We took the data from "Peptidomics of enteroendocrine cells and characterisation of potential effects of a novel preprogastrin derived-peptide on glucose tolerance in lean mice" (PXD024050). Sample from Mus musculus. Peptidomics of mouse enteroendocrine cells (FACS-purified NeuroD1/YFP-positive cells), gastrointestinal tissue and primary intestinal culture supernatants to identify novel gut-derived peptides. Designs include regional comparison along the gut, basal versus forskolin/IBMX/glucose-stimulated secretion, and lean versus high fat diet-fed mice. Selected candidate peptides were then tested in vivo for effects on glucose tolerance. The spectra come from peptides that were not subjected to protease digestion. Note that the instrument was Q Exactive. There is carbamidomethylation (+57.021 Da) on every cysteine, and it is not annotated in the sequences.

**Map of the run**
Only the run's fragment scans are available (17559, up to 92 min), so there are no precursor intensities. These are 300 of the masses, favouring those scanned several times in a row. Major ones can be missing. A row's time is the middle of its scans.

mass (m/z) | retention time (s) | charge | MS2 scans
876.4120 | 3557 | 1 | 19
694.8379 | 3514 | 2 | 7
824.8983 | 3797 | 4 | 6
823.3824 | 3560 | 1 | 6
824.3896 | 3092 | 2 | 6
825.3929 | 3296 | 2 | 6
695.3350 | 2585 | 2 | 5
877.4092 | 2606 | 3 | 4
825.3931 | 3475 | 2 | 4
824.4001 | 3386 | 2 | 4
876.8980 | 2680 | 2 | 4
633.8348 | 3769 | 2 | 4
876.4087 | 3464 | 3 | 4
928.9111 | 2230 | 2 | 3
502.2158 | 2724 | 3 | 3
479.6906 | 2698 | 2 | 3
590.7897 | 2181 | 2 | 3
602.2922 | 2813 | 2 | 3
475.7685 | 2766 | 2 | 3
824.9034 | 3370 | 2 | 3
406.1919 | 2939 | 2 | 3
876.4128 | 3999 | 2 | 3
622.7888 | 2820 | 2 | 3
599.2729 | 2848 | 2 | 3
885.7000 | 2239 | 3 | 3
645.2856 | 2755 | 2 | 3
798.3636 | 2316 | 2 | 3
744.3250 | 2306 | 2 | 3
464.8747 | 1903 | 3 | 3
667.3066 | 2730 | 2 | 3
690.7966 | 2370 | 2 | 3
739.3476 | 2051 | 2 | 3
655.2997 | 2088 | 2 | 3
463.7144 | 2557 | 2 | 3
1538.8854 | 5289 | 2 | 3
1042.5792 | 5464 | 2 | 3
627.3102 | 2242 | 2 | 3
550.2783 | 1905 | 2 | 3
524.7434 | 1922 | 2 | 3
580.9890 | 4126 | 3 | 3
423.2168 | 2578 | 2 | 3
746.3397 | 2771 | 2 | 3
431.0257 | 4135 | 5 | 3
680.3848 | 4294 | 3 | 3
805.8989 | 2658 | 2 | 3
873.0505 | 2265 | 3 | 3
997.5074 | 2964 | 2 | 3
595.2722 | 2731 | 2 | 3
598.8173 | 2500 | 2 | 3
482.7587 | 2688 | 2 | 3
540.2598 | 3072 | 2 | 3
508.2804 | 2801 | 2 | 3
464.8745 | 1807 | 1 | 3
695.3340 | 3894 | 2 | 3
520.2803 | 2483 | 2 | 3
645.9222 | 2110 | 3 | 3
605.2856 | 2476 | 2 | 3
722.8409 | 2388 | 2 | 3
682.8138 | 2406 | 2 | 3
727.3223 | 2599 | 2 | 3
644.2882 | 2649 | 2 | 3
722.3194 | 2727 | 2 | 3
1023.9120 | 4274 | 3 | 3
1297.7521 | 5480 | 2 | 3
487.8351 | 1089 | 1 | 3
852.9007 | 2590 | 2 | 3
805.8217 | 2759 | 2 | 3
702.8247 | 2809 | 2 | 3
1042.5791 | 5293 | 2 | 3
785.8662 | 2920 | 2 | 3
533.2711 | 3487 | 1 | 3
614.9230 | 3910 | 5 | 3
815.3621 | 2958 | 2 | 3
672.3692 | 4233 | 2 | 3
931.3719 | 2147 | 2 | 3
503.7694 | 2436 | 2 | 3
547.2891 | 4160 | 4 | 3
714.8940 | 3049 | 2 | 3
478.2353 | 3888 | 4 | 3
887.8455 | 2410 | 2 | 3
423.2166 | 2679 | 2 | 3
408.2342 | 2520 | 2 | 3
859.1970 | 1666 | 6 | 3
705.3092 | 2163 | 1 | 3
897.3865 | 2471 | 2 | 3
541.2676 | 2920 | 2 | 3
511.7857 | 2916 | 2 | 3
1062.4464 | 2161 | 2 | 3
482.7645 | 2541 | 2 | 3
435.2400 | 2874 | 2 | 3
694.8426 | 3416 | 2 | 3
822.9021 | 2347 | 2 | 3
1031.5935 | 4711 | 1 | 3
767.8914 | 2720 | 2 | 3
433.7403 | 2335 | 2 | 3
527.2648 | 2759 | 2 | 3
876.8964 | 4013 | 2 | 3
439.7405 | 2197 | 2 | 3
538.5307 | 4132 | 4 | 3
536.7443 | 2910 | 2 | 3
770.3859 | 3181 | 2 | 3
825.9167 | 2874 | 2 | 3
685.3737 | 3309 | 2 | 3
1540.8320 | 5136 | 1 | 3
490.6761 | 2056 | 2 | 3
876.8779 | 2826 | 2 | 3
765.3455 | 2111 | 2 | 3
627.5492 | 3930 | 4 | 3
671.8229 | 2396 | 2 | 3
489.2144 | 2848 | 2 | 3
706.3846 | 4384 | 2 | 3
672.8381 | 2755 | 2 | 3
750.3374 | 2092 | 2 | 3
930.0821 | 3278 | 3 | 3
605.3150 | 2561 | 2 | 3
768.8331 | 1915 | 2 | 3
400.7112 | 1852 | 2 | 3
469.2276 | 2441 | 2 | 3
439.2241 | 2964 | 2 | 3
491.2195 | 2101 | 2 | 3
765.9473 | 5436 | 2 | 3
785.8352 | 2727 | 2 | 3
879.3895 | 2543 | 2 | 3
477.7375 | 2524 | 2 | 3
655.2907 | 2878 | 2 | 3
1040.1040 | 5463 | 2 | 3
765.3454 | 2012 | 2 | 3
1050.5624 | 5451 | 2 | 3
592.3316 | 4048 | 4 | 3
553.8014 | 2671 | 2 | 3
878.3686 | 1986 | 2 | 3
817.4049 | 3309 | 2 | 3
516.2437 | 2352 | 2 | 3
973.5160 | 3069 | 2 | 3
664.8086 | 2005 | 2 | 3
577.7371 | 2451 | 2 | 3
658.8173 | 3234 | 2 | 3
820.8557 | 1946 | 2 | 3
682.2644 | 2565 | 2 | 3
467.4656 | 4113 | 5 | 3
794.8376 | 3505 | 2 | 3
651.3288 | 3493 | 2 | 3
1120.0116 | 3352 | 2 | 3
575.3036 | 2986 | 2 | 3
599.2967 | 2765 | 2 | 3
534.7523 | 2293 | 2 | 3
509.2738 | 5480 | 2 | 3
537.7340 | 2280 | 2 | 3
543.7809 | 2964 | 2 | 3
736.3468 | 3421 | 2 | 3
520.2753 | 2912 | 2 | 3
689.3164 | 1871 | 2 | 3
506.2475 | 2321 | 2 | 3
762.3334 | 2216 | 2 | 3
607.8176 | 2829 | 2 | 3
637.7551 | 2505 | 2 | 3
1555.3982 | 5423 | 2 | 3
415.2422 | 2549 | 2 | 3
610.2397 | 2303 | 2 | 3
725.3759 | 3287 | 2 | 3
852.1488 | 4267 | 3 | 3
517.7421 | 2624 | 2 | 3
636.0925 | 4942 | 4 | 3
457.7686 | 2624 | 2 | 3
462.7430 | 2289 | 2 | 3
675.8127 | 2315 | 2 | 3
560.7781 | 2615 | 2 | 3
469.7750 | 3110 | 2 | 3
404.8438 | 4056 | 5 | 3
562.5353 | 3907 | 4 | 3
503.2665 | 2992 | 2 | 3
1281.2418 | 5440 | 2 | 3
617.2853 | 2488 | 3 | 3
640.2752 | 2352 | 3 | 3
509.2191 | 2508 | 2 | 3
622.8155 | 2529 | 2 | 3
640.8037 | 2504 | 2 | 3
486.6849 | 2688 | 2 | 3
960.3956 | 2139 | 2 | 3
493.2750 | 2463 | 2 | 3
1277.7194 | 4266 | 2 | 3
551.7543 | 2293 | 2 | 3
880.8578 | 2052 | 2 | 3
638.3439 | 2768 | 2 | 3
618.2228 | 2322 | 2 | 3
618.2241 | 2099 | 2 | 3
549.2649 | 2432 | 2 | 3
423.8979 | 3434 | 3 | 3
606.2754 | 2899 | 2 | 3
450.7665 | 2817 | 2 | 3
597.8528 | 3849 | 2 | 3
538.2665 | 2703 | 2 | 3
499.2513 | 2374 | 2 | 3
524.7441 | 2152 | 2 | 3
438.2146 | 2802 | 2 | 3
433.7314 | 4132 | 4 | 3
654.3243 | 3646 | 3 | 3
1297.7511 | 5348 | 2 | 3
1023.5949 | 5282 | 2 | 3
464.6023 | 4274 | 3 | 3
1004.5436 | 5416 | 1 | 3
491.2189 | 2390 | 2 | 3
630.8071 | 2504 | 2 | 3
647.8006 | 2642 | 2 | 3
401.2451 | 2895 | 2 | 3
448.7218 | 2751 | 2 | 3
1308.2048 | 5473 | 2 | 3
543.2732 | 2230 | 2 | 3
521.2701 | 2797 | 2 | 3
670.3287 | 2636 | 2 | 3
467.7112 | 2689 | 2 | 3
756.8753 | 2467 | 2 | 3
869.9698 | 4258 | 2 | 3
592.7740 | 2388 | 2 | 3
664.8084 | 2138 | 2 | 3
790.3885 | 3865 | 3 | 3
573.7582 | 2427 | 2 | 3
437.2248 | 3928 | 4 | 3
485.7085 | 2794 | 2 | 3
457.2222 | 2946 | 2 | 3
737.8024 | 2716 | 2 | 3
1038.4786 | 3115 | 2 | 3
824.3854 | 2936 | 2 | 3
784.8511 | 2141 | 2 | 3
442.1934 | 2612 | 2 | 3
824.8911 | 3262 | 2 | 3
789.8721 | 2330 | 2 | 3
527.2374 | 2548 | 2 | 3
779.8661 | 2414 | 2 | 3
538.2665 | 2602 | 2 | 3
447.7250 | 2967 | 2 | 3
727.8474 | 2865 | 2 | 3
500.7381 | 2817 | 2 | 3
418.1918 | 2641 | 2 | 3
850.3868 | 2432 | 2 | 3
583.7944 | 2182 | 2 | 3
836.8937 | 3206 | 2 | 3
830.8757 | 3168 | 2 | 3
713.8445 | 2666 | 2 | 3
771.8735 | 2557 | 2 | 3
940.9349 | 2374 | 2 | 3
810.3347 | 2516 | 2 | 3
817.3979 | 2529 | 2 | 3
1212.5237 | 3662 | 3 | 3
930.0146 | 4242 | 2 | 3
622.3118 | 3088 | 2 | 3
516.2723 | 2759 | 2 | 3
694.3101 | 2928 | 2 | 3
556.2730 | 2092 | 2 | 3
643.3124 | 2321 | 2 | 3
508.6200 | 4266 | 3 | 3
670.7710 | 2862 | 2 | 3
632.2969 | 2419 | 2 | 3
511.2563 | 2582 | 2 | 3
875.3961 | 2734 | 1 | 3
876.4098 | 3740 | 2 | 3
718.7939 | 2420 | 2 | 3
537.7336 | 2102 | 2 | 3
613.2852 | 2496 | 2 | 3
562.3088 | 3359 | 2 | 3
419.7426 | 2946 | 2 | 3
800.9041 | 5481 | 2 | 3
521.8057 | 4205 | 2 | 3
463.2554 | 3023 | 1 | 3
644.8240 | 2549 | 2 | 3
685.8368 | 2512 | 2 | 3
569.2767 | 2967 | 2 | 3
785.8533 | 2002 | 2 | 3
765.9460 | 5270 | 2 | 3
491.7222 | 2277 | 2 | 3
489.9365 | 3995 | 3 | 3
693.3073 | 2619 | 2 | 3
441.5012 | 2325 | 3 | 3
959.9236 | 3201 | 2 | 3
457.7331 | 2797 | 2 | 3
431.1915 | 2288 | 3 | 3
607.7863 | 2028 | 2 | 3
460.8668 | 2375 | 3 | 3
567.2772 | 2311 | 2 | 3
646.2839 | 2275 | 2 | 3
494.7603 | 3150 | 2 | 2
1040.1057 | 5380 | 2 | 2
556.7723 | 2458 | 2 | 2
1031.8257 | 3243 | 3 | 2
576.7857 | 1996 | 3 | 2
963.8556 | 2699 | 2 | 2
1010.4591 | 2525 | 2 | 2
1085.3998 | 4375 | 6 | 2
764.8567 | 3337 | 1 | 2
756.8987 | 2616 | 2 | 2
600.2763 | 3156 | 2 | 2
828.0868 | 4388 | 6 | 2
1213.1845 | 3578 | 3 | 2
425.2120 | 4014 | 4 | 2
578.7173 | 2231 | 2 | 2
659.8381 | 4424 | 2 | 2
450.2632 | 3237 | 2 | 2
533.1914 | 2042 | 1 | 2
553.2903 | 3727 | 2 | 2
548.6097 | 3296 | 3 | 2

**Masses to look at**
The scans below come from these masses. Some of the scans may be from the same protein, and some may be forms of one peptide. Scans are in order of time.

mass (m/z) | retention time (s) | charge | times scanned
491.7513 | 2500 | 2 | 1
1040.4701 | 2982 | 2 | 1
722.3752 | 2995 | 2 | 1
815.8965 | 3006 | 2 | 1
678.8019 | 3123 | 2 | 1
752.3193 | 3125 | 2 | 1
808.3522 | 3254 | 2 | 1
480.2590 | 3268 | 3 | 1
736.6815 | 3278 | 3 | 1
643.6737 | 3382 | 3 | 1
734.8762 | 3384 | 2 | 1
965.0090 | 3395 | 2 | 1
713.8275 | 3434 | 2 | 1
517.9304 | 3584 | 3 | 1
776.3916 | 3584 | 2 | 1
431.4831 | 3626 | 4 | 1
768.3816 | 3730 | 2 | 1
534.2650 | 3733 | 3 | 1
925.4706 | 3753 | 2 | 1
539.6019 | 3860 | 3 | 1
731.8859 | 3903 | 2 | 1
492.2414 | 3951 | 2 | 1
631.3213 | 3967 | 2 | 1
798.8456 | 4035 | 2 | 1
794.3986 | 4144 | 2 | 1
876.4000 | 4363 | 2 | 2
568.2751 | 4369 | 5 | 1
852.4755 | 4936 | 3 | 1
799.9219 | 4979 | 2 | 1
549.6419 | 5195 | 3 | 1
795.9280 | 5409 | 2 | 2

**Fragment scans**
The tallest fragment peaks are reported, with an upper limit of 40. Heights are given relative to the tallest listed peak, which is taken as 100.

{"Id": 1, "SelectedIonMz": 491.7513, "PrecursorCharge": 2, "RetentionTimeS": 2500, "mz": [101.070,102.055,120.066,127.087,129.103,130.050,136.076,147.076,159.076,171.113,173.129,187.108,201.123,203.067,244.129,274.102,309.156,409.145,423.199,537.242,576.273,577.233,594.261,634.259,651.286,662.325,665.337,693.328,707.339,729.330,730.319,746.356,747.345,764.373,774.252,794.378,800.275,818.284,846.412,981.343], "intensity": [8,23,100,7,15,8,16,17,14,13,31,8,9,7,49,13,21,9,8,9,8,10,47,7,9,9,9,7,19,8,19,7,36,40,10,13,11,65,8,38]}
Call: IGPPNNNGVT [90%]
Protein: Pancreatic alpha-amylase 2a5 (Amy2a5, P00688)
Fragment ions: 102.055 = y1-H2O, 120.066 = y1, 171.113 = b2, 201.123 = y2-H2O, 309.156 = int(PPN), 423.199 = int(PPNN), 537.242 = int(PPNNN), 576.273 = b6-NH3, 594.261 = int(PPNNNG), 707.339 = b7, 746.356 = b8-H2O, 747.345 = b8-NH3, 764.373 = b8, 794.378 = y8-H2O, 846.412 = b9-NH3

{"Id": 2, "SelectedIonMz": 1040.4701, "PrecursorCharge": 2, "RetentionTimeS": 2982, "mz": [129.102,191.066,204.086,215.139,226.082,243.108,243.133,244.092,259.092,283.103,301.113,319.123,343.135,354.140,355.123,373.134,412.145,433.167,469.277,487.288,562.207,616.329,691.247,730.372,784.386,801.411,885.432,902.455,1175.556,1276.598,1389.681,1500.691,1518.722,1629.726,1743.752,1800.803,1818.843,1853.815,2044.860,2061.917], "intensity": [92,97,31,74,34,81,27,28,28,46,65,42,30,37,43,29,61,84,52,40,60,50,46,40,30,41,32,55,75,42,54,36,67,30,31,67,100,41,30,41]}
Call: ASKTVENATSGETLEENGAGD [99%]
Protein: Proliferation-associated protein 2G4 (Pa2g4, P50580)
Fragment ions: 191.066 = y2, 215.139 = int(TL), 243.108 = int(NGA), 243.133 = int(LE), 244.092 = y3-H2O, 259.092 = int(EE), 301.113 = y4-H2O, 319.123 = y4, 355.123 = int(EEN-H2O), 373.134 = int(EEN), 433.167 = y5, 469.277 = b5-H2O, 487.288 = b5, 562.207 = y6, 616.329 = b6, 691.247 = y7, 730.372 = b7, 784.386 = b8-NH3, 801.411 = b8, 885.432 = b9-NH3, 902.455 = b9, 1175.556 = b12, 1276.598 = b13, 1389.681 = b14, 1518.722 = b15, 1800.803 = b18-H2O, 1818.843 = b18

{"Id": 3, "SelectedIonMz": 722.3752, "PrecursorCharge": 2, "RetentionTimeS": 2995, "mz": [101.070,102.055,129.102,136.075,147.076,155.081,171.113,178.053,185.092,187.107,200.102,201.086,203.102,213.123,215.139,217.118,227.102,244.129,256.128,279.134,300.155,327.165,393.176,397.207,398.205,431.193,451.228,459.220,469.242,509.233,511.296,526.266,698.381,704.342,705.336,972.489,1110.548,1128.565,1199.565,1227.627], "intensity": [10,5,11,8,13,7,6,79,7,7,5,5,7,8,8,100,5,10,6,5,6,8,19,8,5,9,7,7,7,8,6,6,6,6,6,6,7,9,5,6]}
Call: EAAQKAVNSATGVPT [90%]
Protein: Polyadenylate-binding protein 1 (Pabpc1, P29341)
Fragment ions: 101.070 = Imm-Q, 102.055 = a1, 201.086 = b2, 217.118 = y2, 244.129 = a3, 398.205 = b8-NH3++, 698.381 = b7, 1110.548 = b12-H2O, 1128.565 = b12, 1227.627 = b13

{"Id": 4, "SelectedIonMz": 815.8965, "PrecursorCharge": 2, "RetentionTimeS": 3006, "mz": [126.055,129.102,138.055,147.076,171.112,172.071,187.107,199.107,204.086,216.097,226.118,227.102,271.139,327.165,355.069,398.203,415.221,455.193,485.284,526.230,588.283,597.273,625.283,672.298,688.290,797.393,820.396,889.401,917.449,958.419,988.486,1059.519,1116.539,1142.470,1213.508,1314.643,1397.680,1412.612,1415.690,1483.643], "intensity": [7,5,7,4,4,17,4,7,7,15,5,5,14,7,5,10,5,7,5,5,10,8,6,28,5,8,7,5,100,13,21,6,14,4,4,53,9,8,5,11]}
Call: NTTPTGAAPPAGMTSTR [90%]
Protein: Microtubule-associated protein 4 (Map4, P27546)
Fragment ions: 171.112 = int(TP-CO), 199.107 = int(TP), 216.097 = b2, 226.118 = int(PAG), 327.165 = int(PTGA), 398.203 = int(PTGAA), 820.396 = y8, 917.449 = y9, 988.486 = y10, 1059.519 = y11, 1116.539 = y12, 1314.643 = y14, 1397.680 = y15-H2O, 1415.690 = y15
Probable co-eluting peptide: GNVAGDSKNDPPMEAAG/2 at m/z 815.36, with 147.076 = y2, 172.071 = b2, 271.139 = b3, 672.298 = y7, 958.419 = b10, 1412.612 = b14, 1483.643 = b15

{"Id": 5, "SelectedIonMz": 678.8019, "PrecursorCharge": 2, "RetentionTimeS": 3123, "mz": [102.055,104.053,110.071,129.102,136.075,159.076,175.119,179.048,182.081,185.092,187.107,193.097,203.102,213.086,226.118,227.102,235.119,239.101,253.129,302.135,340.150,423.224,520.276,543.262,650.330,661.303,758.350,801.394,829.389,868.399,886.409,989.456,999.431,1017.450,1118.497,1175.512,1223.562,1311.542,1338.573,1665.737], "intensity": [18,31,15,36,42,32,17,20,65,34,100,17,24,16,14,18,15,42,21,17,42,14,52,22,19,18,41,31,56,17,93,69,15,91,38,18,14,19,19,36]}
Call: GSNRGASQAGMTGY [99%]
Protein: Transgelin (Tagln, P37804)
Fragment ions: 104.053 = Imm-M, 136.075 = Imm-Y, 159.076 = int(AS), 182.081 = y1, 239.101 = y2, 340.150 = y3, 543.262 = b6, 758.350 = b8, 801.394 = a9, 829.389 = b9, 868.399 = b10-H2O, 886.409 = b10, 989.456 = a11, 999.431 = b11-H2O, 1017.450 = b11, 1118.497 = b12, 1175.512 = b13

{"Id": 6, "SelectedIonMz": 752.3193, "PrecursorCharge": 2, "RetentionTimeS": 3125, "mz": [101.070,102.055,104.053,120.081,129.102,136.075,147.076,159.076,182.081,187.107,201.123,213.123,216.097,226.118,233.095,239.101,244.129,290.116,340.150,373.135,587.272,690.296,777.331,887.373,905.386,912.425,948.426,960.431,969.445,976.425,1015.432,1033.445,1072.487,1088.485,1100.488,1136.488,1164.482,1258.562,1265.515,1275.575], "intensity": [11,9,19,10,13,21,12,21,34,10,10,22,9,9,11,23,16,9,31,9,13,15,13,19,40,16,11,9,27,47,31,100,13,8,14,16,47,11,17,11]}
Relative to scan 5, the neutral mass is about 147.03 Da heavier. The peaks in common include scan 5's y1, y2 and y3. Moved by the same mass: that scan's b6 to 690.296 (b7 here), b8 to 905.386 (b9 here), b9 to 976.425 (b10 here), b10 to 1033.445 (b11 here), b11 to 1164.482 (b12 here).
Call: M[Oxidation]GSNRGASQAGMTGY [99%]
Protein: Transgelin (Tagln, P37804)
Fragment ions: 101.070 = Imm-Q, 104.053 = Imm-M, 136.075 = Imm-Y, 159.076 = int(AS), 182.081 = y1, 216.097 = int(SQ), 233.095 = int(MT), 239.101 = y2, 290.116 = int(GMT), 340.150 = y3, 690.296 = b7, 777.331 = b8, 887.373 = b9-H2O, 905.386 = b9, 912.425 = b10-CH4SO, 948.426 = a10, 969.445 = b11-CH4SO, 976.425 = b10, 1015.432 = b11-H2O, 1033.445 = b11, 1100.488 = b12-CH4SO, 1136.488 = a12, 1164.482 = b12, 1258.562 = b14-CH4SO

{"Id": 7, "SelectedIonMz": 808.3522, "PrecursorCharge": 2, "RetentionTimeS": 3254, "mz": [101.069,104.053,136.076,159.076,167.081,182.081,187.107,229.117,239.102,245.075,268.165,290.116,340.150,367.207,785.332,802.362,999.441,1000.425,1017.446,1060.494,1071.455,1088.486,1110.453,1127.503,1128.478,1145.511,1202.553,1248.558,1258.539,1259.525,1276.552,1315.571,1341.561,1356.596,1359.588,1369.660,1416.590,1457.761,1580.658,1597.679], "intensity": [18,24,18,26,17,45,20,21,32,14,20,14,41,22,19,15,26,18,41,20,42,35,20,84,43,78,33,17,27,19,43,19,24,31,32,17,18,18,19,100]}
Relative to scan 5, this peptide measures about 259.10 Da heavier. Shared peaks include scan 5's y1, y2 and y3. Moved by the same mass: scan 5's b6 to 802.362 (b8 here), b8 to 1017.446 (b10 here), b9 to 1088.486 (b11 here), b10 to 1145.511 (b12 here), b11 to 1276.552 (b13 here).
Call: QMGSNRGASQAGMTGY [99%]
Protein: Transgelin (Tagln, P37804)
Fragment ions: 104.053 = Imm-M, 136.076 = Imm-Y, 159.076 = int(AS), 182.081 = y1, 239.102 = y2, 290.116 = int(GMT), 340.150 = y3, 785.332 = b8-NH3, 802.362 = b8, 999.441 = b10-H2O, 1000.425 = b10-NH3, 1017.446 = b10, 1060.494 = a11, 1071.455 = b11-NH3, 1088.486 = b11, 1127.503 = b12-H2O, 1128.478 = b12-NH3, 1145.511 = b12, 1248.558 = a13, 1258.539 = b13-H2O, 1259.525 = b13-NH3, 1276.552 = b13, 1356.596 = y14, 1359.588 = b14-H2O, 1416.590 = b15-H2O

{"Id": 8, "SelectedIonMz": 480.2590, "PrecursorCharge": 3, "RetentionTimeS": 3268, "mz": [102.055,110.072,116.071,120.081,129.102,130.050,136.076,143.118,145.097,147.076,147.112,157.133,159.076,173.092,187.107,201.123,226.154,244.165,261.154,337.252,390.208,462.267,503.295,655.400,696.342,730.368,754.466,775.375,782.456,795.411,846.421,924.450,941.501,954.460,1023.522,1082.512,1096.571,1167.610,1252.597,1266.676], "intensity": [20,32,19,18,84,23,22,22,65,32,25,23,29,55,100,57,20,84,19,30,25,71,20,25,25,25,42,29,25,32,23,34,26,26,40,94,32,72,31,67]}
Call: TAVAGPRAQDVEPK [90%]
Protein: Tensin-1 (Tns1, E9Q0S6)
Fragment ions: 102.055 = Imm-E, 129.102 = y1-H2O, 145.097 = a2, 147.112 = y1, 173.092 = b2, 187.107 = y3++, 226.154 = y2-H2O, 244.165 = y2, 1096.571 = y10, 1167.610 = y11, 1266.676 = y12

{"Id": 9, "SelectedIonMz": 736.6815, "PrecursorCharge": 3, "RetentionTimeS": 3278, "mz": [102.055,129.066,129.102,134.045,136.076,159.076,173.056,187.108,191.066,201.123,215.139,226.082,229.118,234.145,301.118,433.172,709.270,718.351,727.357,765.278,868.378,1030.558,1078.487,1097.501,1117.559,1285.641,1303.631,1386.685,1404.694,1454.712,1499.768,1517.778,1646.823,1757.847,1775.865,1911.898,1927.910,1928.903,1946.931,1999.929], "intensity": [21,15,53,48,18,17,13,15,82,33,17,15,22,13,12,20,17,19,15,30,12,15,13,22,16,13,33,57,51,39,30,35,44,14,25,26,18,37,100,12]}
Relative to scan 2, this peptide measures about 128.10 Da heavier. Shared peaks include that scan's y2 and y5. Shifted by that mass: that scan's b9 to 1030.558 (b10 here), b13 to 1404.694 (b14 here), b14 to 1517.778 (b15 here), b15 to 1646.823 (b16 here), b18 to 1946.931 (b19 here).
Call: KASKTVENATSGETLEENGAGD [90%]
Protein: Proliferation-associated protein 2G4 (Pa2g4, P50580)
Fragment ions: 102.055 = Imm-E, 129.066 = int(GA), 134.045 = y1, 159.076 = int(AS), 173.056 = y2-H2O, 191.066 = y2, 201.123 = int(TV), 215.139 = int(TL), 229.118 = int(VE), 301.118 = y4-H2O, 433.172 = y5, 1030.558 = b10, 1285.641 = b13-H2O, 1386.685 = b14-H2O, 1404.694 = b14, 1499.768 = b15-H2O, 1517.778 = b15, 1646.823 = b16, 1757.847 = b17-H2O, 1775.865 = b17, 1928.903 = b19-H2O, 1946.931 = b19

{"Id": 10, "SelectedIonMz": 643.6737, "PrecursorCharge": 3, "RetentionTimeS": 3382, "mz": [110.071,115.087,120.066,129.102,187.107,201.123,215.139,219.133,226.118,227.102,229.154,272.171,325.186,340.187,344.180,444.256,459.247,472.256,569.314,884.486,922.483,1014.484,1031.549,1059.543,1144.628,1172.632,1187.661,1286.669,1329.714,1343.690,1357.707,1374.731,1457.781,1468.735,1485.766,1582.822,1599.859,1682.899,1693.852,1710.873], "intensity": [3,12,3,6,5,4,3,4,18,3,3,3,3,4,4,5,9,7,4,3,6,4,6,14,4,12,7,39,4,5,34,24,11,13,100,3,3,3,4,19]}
Call: AAGVRNPQQHLNAQPQVT [99%]
Protein: Polyadenylate-binding protein 1 (Pabpc1, P29341)
Fragment ions: 110.071 = Imm-H, 115.087 = a2, 120.066 = y1, 201.123 = y2-H2O, 219.133 = y2, 226.118 = int(PQ), 325.186 = int(PQV), 569.314 = b6, 922.483 = b9, 1031.549 = a10, 1059.543 = b10, 1144.628 = a11, 1172.632 = b11, 1286.669 = b12, 1329.714 = a13, 1357.707 = b13, 1468.735 = b14-NH3, 1485.766 = b14, 1582.822 = b15, 1693.852 = b16-NH3, 1710.873 = b16

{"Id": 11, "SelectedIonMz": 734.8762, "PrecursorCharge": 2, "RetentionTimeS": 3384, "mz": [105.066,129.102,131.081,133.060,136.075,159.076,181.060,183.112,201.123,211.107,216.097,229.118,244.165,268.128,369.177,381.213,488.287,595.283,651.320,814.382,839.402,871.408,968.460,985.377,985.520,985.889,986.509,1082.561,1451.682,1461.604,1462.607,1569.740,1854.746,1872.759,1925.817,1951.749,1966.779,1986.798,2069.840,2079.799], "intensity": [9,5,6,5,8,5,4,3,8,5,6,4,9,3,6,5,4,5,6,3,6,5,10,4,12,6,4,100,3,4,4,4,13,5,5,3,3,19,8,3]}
Call: EVGTPPTGNQPFPK [90%]
Protein: Clathrin heavy chain 1 (Cltc, Q68FD5)
Fragment ions: 129.102 = y1-H2O, 131.081 = int(GT-CO), 159.076 = int(GT), 201.123 = a2, 211.107 = b2-H2O, 229.118 = b2, 244.165 = y2, 268.128 = b3-H2O, 369.177 = b4-H2O, 488.287 = y4, 595.283 = int(PPTGNQ), 1082.561 = y10

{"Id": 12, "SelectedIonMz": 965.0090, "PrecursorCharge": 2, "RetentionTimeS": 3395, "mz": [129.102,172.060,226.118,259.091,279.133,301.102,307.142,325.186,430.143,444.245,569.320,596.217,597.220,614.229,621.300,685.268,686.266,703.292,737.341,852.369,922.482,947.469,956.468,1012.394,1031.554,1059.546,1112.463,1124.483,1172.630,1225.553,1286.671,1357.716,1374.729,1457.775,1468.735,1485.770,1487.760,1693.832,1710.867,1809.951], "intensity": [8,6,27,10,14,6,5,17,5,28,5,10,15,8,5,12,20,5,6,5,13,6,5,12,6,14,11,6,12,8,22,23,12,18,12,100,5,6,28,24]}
Same neutral mass as scan 10, at another charge and at about the same time. Shared peaks include that scan's b6, b9, b10, b11, b12, b13, b14 and b16.
Call: AAGVRNPQQHLNAQPQVT [99%]
Protein: Polyadenylate-binding protein 1 (Pabpc1, P29341)
Fragment ions: 226.118 = int(PQ), 325.186 = int(PQV), 444.245 = y4, 569.320 = b6, 922.482 = b9, 1031.554 = a10, 1059.546 = b10, 1172.630 = b11, 1286.671 = b12, 1357.716 = b13, 1457.775 = a14, 1468.735 = b14-NH3, 1485.770 = b14, 1693.832 = b16-NH3, 1710.867 = b16, 1809.951 = b17

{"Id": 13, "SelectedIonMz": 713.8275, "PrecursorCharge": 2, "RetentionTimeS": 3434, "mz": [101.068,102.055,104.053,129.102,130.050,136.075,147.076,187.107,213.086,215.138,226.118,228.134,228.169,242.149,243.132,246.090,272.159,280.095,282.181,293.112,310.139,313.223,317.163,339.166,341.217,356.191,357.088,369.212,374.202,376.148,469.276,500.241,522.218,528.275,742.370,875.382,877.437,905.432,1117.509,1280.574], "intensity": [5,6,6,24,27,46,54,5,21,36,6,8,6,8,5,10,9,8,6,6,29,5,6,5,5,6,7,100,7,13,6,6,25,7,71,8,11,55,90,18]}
Call: LEERVDYPDYQ [99%]
Protein: Microtubule-associated protein 4 (Map4, P27546)
Fragment ions: 102.055 = Imm-E, 130.050 = y1-NH3, 136.075 = Imm-Y, 147.076 = y1, 213.086 = int(PD), 215.138 = a2, 243.132 = b2, 293.112 = y2-NH3, 310.139 = y2, 376.148 = int(DYP), 500.241 = int(ERVD), 522.218 = y4, 528.275 = b4, 742.370 = b6, 877.437 = a7, 905.432 = b7, 1117.509 = b9, 1280.574 = b10

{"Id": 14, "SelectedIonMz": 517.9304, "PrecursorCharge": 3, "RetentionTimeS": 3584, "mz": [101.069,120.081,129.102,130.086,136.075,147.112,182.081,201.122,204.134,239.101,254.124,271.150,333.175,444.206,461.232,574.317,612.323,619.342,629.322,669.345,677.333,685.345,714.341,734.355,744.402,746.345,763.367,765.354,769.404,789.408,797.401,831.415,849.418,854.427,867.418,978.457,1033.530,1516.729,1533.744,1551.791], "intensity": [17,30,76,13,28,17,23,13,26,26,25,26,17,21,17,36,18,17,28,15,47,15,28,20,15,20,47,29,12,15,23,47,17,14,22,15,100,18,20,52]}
Call: KRDFTDSQLQEGK [99%]
Protein: Transgelin (Tagln, P37804)
Fragment ions: 120.081 = Imm-F, 129.102 = y1-H2O, 130.086 = y1-NH3, 147.112 = y1, 204.134 = y2, 333.175 = y3, 444.206 = y4-NH3, 461.232 = y4, 574.317 = y5, 685.345 = y6-NH3, 746.345 = b6-NH3, 763.367 = b6, 789.408 = y7, 978.457 = b8

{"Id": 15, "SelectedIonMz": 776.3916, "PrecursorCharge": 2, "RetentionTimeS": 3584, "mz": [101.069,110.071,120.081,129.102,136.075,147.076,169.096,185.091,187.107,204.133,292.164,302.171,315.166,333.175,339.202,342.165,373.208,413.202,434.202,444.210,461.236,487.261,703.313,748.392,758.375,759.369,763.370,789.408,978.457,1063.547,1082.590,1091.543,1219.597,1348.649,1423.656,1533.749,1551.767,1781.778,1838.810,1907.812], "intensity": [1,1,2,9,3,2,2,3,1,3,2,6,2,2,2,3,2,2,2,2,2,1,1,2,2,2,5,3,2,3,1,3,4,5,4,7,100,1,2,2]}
Same neutral mass as scan 14, at another charge and at about the same time. The peaks in common include scan 14's b6, b8, y2, y3, y4 and y7.
Call: KRDFTDSQLQEGK [99%]
Protein: Transgelin (Tagln, P37804)
Fragment ions: 101.069 = Imm-Q, 120.081 = Imm-F, 129.102 = y1-H2O, 187.107 = y2-NH3, 204.133 = y2, 315.166 = y3-H2O, 333.175 = y3, 444.210 = y4-NH3, 461.236 = y4, 763.370 = b6, 789.408 = y7, 978.457 = b8, 1063.547 = a9, 1091.543 = b9, 1219.597 = b10, 1348.649 = b11, 1423.656 = y12, 1551.767 = precursor

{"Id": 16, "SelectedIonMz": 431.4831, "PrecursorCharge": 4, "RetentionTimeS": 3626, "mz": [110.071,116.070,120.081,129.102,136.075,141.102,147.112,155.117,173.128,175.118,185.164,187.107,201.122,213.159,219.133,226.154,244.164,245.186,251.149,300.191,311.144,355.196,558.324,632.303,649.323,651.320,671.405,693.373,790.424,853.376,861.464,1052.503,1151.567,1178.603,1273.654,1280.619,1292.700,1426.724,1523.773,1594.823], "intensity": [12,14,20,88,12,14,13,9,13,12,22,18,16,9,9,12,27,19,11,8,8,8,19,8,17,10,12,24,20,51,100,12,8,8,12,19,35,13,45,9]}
Call: KAPGPRQDSDLGKEPK [99%]
Protein: Leiomodin-1 (Lmod1, Q8BVA4)
Fragment ions: 129.102 = y1-H2O, 147.112 = y1, 187.107 = y3++, 226.154 = y2-H2O, 244.164 = y2, 355.196 = y3-H2O, 558.324 = y5, 651.320 = int(PGPRQD), 671.405 = y6, 1052.503 = b10, 1426.724 = y13, 1523.773 = y14, 1594.823 = y15

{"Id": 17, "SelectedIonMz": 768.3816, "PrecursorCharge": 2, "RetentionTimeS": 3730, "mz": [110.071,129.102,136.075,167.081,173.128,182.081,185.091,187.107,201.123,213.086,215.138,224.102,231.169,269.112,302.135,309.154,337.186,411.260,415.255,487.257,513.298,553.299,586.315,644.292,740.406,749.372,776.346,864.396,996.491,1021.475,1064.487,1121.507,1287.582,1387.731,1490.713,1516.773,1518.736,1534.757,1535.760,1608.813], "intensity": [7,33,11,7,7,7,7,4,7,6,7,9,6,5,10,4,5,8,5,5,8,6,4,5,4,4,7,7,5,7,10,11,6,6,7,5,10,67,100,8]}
Call: ISKQEYDEAGPSIV [99%]
Protein: Actin, aortic smooth muscle (Acta2, P62737) (or a close relative)
Fragment ions: 136.075 = Imm-Y, 173.128 = a2, 201.123 = b2, 231.169 = y2, 415.255 = y4, 586.315 = b5, 644.292 = b12-H2O++, 749.372 = b6, 1064.487 = b9, 1121.507 = b10, 1287.582 = b12-H2O, 1535.760 = precursor

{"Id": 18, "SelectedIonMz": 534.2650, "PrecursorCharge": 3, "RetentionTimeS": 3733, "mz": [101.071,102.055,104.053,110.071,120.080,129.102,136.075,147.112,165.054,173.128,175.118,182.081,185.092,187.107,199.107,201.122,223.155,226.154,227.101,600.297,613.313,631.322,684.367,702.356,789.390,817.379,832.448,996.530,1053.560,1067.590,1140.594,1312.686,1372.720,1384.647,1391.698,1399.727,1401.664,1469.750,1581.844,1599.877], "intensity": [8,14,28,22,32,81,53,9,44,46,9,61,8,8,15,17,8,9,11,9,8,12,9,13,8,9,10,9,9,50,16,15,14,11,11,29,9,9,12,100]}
Call: MGTNKVASQKGMSVY [90%]
Protein: Calponin-3 (Cnn3, Q9DAW9)
Fragment ions: 101.071 = Imm-Q, 104.053 = Imm-M, 136.075 = Imm-Y, 182.081 = y1, 613.313 = b6-H2O, 631.322 = b6, 702.356 = b7, 789.390 = b8, 1469.750 = y14

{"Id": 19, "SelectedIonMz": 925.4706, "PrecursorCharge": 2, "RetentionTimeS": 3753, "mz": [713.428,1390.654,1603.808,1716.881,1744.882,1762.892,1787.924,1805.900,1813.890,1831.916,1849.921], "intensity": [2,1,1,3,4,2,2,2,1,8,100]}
Call: GASQAGMTGYGRPRQIIS [60%] or something unlisted [40%]
Protein: Transgelin (Tagln, P37804), if the peptide is right
Fragment ions: 713.428 = y6, 1390.654 = b14, 1744.882 = b17

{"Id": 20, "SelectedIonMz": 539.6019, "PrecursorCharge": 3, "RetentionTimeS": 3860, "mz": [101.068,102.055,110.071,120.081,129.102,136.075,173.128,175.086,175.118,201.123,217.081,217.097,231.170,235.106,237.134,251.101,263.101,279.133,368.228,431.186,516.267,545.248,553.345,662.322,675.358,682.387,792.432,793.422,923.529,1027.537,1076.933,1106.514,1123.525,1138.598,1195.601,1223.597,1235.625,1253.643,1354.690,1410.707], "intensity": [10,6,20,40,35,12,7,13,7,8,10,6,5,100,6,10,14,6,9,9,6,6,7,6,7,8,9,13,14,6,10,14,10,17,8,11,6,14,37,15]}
Call: DFTDSQLQEGKHVI [99%]
Protein: Transgelin (Tagln, P37804)
Fragment ions: 102.055 = Imm-E, 110.071 = Imm-H, 120.081 = Imm-F, 217.081 = int(TD), 231.170 = y2, 235.106 = a2, 237.134 = int(HV), 263.101 = b2, 368.228 = y3, 553.345 = y5, 682.387 = y6, 792.432 = y7-H2O, 793.422 = y7-NH3, 923.529 = y8, 1235.625 = y11-H2O, 1253.643 = y11, 1354.690 = y12

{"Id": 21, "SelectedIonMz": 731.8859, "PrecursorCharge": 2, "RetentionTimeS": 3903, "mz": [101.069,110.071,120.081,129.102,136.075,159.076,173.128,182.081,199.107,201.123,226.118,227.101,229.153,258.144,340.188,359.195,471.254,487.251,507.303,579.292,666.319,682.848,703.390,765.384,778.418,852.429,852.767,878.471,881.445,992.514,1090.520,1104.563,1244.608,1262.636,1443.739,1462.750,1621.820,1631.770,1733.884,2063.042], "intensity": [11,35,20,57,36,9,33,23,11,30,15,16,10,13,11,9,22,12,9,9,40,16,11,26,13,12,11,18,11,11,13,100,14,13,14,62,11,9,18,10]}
Call: SLGTPELVSSGRPY [90%]
Protein: Tensin-1 (Tns1, E9Q0S6)
Fragment ions: 136.075 = Imm-Y, 159.076 = int(GT), 173.128 = a2, 182.081 = y1, 199.107 = int(TP), 201.123 = b2, 227.101 = int(PE), 258.144 = b3, 340.188 = int(PEL), 359.195 = b4, 579.292 = y5, 666.319 = y6, 765.384 = y7, 878.471 = y8, 1104.563 = y10, 1262.636 = y12, 1462.750 = precursor

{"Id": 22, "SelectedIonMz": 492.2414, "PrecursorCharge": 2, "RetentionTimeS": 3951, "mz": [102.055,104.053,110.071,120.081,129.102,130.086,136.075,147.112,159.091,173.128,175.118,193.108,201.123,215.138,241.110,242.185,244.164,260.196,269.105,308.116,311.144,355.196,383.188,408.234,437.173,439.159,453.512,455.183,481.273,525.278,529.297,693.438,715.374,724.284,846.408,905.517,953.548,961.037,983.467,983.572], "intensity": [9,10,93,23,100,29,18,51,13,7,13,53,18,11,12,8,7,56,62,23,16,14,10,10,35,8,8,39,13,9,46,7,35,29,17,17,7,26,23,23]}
Call: HMWPGDIK [99%]
Protein: Pancreatic alpha-amylase 2a5 (Amy2a5, P00688) (or a close relative)
Fragment ions: 104.053 = Imm-M, 110.071 = Imm-H, 129.102 = y1-H2O, 130.086 = y1-NH3, 147.112 = y1, 159.091 = Imm-W, 241.110 = a2, 242.185 = y2-H2O, 260.196 = y2, 269.105 = b2, 383.188 = int(PGDI), 437.173 = b3-H2O, 455.183 = b3, 529.297 = y5, 715.374 = y6, 724.284 = b6, 846.408 = y7, 983.467 = precursor

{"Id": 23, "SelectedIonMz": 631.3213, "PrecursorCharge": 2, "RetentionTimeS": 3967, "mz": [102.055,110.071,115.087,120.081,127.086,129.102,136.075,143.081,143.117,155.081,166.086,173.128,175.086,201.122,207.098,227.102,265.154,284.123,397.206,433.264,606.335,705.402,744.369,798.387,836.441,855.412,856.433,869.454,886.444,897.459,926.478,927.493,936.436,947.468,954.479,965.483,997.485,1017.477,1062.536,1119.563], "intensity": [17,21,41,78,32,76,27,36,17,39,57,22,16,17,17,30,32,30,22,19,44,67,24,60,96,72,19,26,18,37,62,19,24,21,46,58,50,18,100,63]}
Call: AAGPEMVRGQVF [99%]
Protein: Mitogen-activated protein kinase 1 (Mapk1, P63085)
Fragment ions: 102.055 = Imm-E, 115.087 = a2, 120.081 = Imm-F, 127.086 = int(GP-CO), 143.081 = b2, 155.081 = int(GP), 166.086 = y1, 227.102 = int(PE), 265.154 = y2, 284.123 = int(GPE), 606.335 = y5, 705.402 = y6, 836.441 = y7, 947.468 = y8-H2O, 965.483 = y8, 997.485 = b10, 1062.536 = y9, 1119.563 = y10

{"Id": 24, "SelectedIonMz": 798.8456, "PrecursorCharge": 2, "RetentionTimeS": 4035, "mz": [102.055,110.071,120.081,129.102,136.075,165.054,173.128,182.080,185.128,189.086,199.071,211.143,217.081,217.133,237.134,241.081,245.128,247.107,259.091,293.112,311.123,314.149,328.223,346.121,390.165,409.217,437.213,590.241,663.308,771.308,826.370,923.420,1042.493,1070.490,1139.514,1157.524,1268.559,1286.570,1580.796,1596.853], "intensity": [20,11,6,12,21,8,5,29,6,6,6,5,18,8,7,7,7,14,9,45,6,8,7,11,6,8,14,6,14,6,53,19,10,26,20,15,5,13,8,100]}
Call: LADHPEYPFSEEY [99%]
Protein: Aldo-keto reductase family 1, member C12 (Akr1c12, Q91X42)
Fragment ions: 102.055 = Imm-E, 110.071 = Imm-H, 120.081 = Imm-F, 136.075 = Imm-Y, 182.080 = y1, 185.128 = b2, 189.086 = int(SE-CO), 199.071 = int(SE-H2O), 217.081 = int(SE), 217.133 = int(PF-CO), 241.081 = int(EE-H2O), 245.128 = int(PF), 259.091 = int(EE), 293.112 = y2-H2O, 311.123 = y2, 346.121 = int(SEE), 390.165 = int(PEY), 409.217 = a4, 437.213 = b4, 590.241 = int(PFSEE), 663.308 = b6, 826.370 = b7, 923.420 = b8, 1042.493 = a9, 1070.490 = b9, 1139.514 = b10-H2O, 1157.524 = b10, 1268.559 = b11-H2O, 1286.570 = b11

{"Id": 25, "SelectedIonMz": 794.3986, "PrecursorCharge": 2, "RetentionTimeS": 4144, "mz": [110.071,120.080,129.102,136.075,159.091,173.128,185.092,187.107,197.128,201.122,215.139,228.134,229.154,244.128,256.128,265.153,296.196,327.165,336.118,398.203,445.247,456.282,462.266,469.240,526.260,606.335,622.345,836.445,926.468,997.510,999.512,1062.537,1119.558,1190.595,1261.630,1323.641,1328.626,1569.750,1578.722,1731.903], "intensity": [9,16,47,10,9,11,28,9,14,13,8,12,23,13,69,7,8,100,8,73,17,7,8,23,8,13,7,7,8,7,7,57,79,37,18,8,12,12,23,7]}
Relative to scan 23, the neutral mass is about 326.15 Da heavier. Shared peaks include that scan's y2, y5, y7, y9 and y10. Shifted by that mass: that scan's b2 to 469.240 (b6 here), b10 to 1323.641 (b14 here).
Call: [Acetyl]-AAAAAAGPEMVRGQVF [99%]
Protein: Mitogen-activated protein kinase 1 (Mapk1, P63085)
Fragment ions: 120.080 = Imm-F, 185.092 = b2, 228.134 = a3, 256.128 = b3, 265.153 = y2, 327.165 = b4, 398.203 = b5, 469.240 = b6, 526.260 = b7, 606.335 = y5, 836.445 = y7, 1062.537 = y9, 1119.558 = y10, 1190.595 = y11, 1261.630 = y12, 1323.641 = b14

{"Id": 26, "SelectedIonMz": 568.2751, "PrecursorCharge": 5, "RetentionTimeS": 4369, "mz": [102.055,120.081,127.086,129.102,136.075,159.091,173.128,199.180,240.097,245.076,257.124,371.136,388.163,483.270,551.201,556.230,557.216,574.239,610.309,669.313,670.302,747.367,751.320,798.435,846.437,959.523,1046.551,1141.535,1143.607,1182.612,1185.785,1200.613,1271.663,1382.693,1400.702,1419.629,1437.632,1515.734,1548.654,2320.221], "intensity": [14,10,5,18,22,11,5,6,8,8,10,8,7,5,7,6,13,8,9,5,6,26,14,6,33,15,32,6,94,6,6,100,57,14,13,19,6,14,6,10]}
Call: QQMWISKQEYDEAGPSIVHRKCF [99%]
Protein: Actin, aortic smooth muscle (Acta2, P62737) (or a close relative)
Fragment ions: 102.055 = Imm-E, 120.081 = Imm-F, 136.075 = Imm-Y, 159.091 = Imm-W, 240.097 = b2-NH3, 245.076 = int(DE), 257.124 = b2, 371.136 = b3-NH3, 388.163 = b3, 556.230 = b4-H2O, 557.216 = b4-NH3, 574.239 = b4, 610.309 = y4, 669.313 = b5-H2O, 670.302 = b5-NH3, 747.367 = y5, 846.437 = y6, 959.523 = y7, 1046.551 = y8, 1141.535 = b9-H2O, 1143.607 = y9, 1182.612 = y10-H2O, 1200.613 = y10, 1271.663 = y11, 1382.693 = y12-H2O, 1400.702 = y12, 1419.629 = b11-H2O, 1437.632 = b11, 1515.734 = y13

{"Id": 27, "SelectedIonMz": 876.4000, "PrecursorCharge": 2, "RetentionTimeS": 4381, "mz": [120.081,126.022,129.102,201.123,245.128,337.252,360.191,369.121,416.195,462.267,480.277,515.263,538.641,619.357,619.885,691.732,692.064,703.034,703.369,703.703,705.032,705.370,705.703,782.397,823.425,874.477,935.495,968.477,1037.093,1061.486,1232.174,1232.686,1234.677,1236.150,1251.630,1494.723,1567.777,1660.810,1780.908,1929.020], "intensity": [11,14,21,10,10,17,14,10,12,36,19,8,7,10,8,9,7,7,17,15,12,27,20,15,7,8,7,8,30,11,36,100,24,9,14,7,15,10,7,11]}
Call: unassigned

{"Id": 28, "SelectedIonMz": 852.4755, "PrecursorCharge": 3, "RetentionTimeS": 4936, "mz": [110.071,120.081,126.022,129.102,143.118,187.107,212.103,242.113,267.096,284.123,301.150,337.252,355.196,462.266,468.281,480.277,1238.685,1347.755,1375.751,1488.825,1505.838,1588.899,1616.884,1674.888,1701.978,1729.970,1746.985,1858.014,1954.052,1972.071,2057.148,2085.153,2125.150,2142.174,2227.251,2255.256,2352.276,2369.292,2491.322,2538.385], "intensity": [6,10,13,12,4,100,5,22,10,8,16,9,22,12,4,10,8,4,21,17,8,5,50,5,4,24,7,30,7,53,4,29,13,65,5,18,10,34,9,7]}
Call: [Acetyl]-AQILPIRFQEHLQLQNLGINPA [99%]
Protein: Clathrin heavy chain 1 (Cltc, Q68FD5)
Fragment ions: 110.071 = Imm-H, 120.081 = Imm-F, 187.107 = y2, 212.103 = int(NP), 242.113 = b2, 284.123 = y3-NH3, 301.150 = y3, 355.196 = b3, 468.281 = b4, 1238.685 = b10, 1347.755 = a11, 1375.751 = b11, 1488.825 = b12, 1588.899 = a13, 1616.884 = b13, 1701.978 = a14, 1729.970 = b14, 1858.014 = b15, 1954.052 = b16-H2O, 1972.071 = b16, 2057.148 = a17, 2085.153 = b17, 2125.150 = b18-NH3, 2142.174 = b18, 2227.251 = a19, 2255.256 = b19, 2352.276 = b20-NH3, 2369.292 = b20

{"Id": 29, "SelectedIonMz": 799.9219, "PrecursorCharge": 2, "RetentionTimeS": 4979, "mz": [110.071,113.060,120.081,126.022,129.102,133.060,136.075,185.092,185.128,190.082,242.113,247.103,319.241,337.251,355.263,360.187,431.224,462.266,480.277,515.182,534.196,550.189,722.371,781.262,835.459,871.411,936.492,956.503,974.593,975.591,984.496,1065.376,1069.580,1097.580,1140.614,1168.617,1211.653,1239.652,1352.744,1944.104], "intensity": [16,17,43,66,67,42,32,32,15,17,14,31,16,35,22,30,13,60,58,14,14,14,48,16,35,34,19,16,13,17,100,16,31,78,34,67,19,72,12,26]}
Call: MRYVASYLLAALGGN [99%]
Protein: Large ribosomal subunit protein P2 (Rplp2, P99027)
Fragment ions: 133.060 = y1, 136.075 = Imm-Y, 190.082 = y2, 247.103 = y3, 360.187 = y4, 431.224 = y5, 871.411 = b7, 956.503 = a8, 984.496 = b8, 1069.580 = a9, 1097.580 = b9, 1140.614 = a10, 1168.617 = b10, 1211.653 = a11, 1239.652 = b11, 1352.744 = b12

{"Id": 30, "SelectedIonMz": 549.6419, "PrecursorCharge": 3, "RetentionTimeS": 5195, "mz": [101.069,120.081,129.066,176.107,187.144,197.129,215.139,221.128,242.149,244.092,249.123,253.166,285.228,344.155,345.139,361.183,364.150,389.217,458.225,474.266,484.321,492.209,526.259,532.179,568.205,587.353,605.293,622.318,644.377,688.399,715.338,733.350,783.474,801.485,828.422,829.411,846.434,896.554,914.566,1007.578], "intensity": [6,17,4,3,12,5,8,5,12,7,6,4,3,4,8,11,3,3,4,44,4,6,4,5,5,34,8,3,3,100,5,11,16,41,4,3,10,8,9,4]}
Call: AGIFTDQLLTLLRGE [99%]
Protein: Apolipoprotein C-II (Apoc2, Q05020)
Fragment ions: 101.069 = a2, 120.081 = Imm-F, 129.066 = b2, 187.144 = int(LT-CO), 197.129 = int(LT-H2O), 215.139 = int(LT), 221.128 = int(FT-CO), 242.149 = b3, 244.092 = int(DQ), 249.123 = int(FT), 344.155 = y3-NH3, 345.139 = int(TDQ), 361.183 = y3, 364.150 = int(FTD), 389.217 = b4, 458.225 = int(TDQL), 474.266 = y4, 484.321 = int(TLLR), 492.209 = int(FTDQ), 587.353 = y5, 605.293 = b6, 688.399 = y6, 715.338 = b7-H2O, 733.350 = b7, 783.474 = y7-H2O, 801.485 = y7, 828.422 = b8-H2O, 829.411 = b8-NH3, 846.434 = b8, 896.554 = y8-H2O, 914.566 = y8

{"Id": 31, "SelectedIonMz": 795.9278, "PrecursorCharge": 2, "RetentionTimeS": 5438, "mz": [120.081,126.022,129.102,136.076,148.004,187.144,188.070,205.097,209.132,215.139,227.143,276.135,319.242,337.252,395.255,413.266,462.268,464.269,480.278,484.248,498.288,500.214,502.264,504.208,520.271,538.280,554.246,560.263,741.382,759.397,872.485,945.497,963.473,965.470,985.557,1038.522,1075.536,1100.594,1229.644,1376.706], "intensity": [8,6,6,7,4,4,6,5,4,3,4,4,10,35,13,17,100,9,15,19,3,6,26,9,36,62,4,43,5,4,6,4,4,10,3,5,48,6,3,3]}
Call: LTFEDLLNRLEDL [90%]
Protein: Asparagine--tRNA ligase, cytoplasmic (Nars1, Q8BP47)
Fragment ions: 120.081 = Imm-F, 187.144 = a2, 215.139 = b2, 741.382 = y6-H2O, 759.397 = y6, 872.485 = y7, 1100.594 = y9, 1229.644 = y10, 1376.706 = y11

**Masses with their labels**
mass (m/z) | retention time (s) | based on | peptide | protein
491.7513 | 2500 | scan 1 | IGPPNNNGVT | Amy2a5
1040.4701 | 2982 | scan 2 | ASKTVENATSGETLEENGAGD | Pa2g4
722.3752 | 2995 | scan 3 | EAAQKAVNSATGVPT | Pabpc1
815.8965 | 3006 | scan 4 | NTTPTGAAPPAGMTSTR | Map4
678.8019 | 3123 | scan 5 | GSNRGASQAGMTGY | Tagln
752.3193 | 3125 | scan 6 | M[Oxidation]GSNRGASQAGMTGY | Tagln
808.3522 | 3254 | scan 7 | QMGSNRGASQAGMTGY | Tagln
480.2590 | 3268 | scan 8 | TAVAGPRAQDVEPK | Tns1
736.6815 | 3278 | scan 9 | KASKTVENATSGETLEENGAGD | Pa2g4
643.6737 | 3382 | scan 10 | AAGVRNPQQHLNAQPQVT | Pabpc1
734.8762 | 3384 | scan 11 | EVGTPPTGNQPFPK | Cltc
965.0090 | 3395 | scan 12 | AAGVRNPQQHLNAQPQVT | Pabpc1
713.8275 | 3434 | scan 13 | LEERVDYPDYQ | Map4
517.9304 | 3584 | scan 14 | KRDFTDSQLQEGK | Tagln
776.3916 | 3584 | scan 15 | KRDFTDSQLQEGK | Tagln
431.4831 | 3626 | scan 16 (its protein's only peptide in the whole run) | KAPGPRQDSDLGKEPK | Lmod1 (rests on one peptide)
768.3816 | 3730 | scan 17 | ISKQEYDEAGPSIV | Acta2 (or a close relative)
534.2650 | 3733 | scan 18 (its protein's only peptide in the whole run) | MGTNKVASQKGMSVY | Cnn3 (rests on one peptide)
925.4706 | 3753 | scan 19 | GASQAGMTGYGRPRQIIS (uncertain) | Tagln, if the peptide is right
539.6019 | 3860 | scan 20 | DFTDSQLQEGKHVI | Tagln
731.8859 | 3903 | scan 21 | SLGTPELVSSGRPY | Tns1
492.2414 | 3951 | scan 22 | HMWPGDIK | Amy2a5 (or a close relative)
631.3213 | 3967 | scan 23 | AAGPEMVRGQVF | Mapk1
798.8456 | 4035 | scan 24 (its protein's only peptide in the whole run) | LADHPEYPFSEEY | Akr1c12 (rests on one peptide)
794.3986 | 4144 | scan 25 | [Acetyl]-AAAAAAGPEMVRGQVF | Mapk1
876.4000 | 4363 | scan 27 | unassigned | -
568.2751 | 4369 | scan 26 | QQMWISKQEYDEAGPSIVHRKCF | Acta2 (or a close relative)
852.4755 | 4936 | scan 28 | [Acetyl]-AQILPIRFQEHLQLQNLGINPA | Cltc
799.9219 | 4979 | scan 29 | MRYVASYLLAALGGN | Rplp2
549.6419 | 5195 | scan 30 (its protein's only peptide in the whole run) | AGIFTDQLLTLLRGE | Apoc2 (rests on one peptide)
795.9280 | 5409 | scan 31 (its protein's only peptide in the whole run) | LTFEDLLNRLEDL | Nars1 (rests on one peptide)

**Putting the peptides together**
- Scans 1 and 22: 2 peptides of Pancreatic alpha-amylase 2a5 (Amy2a5, P00688). These scans cover residues 213-220 and 370-379 of its 508 residues. 1 of the peptides could also come from a close relative.
- Scans 2 and 9: 2 peptides of Proliferation-associated protein 2G4 (Pa2g4, P50580). These scans cover residues 373-394 of its 394 residues.
- Scans 3, 10 and 12: 2 peptides of Polyadenylate-binding protein 1 (Pabpc1, P29341). These scans cover residues 514-531 and 621-635 of its 636 residues.
- Scans 4 and 13: 2 peptides of Microtubule-associated protein 4 (Map4, P27546). These scans cover residues 104-114 and 845-861 of its 1125 residues.
- Scans 5, 6, 7, 14, 15 and 20: 5 peptides of Transgelin (Tagln, P37804). These scans cover residues 160-175 and 178-193 of its 201 residues. Scan 19 may belong here too.
- Scans 8 and 21: 2 peptides of Tensin-1 (Tns1, E9Q0S6). These scans cover residues 938-951 and 1187-1200 of its 1888 residues.
- Scans 11 and 28: 2 peptides of Clathrin heavy chain 1 (Cltc, Q68FD5). These scans cover residues 2-23 and 232-245 of its 1675 residues.
- Scans 17 and 26: 2 peptides of Actin, aortic smooth muscle (Acta2, P62737). These scans cover residues 355-377 of its 377 residues. Each could also come from a close relative.
- Scans 23 and 25: 2 peptides of Mitogen-activated protein kinase 1 (Mapk1, P63085). These scans cover residues 2-17 of its 358 residues.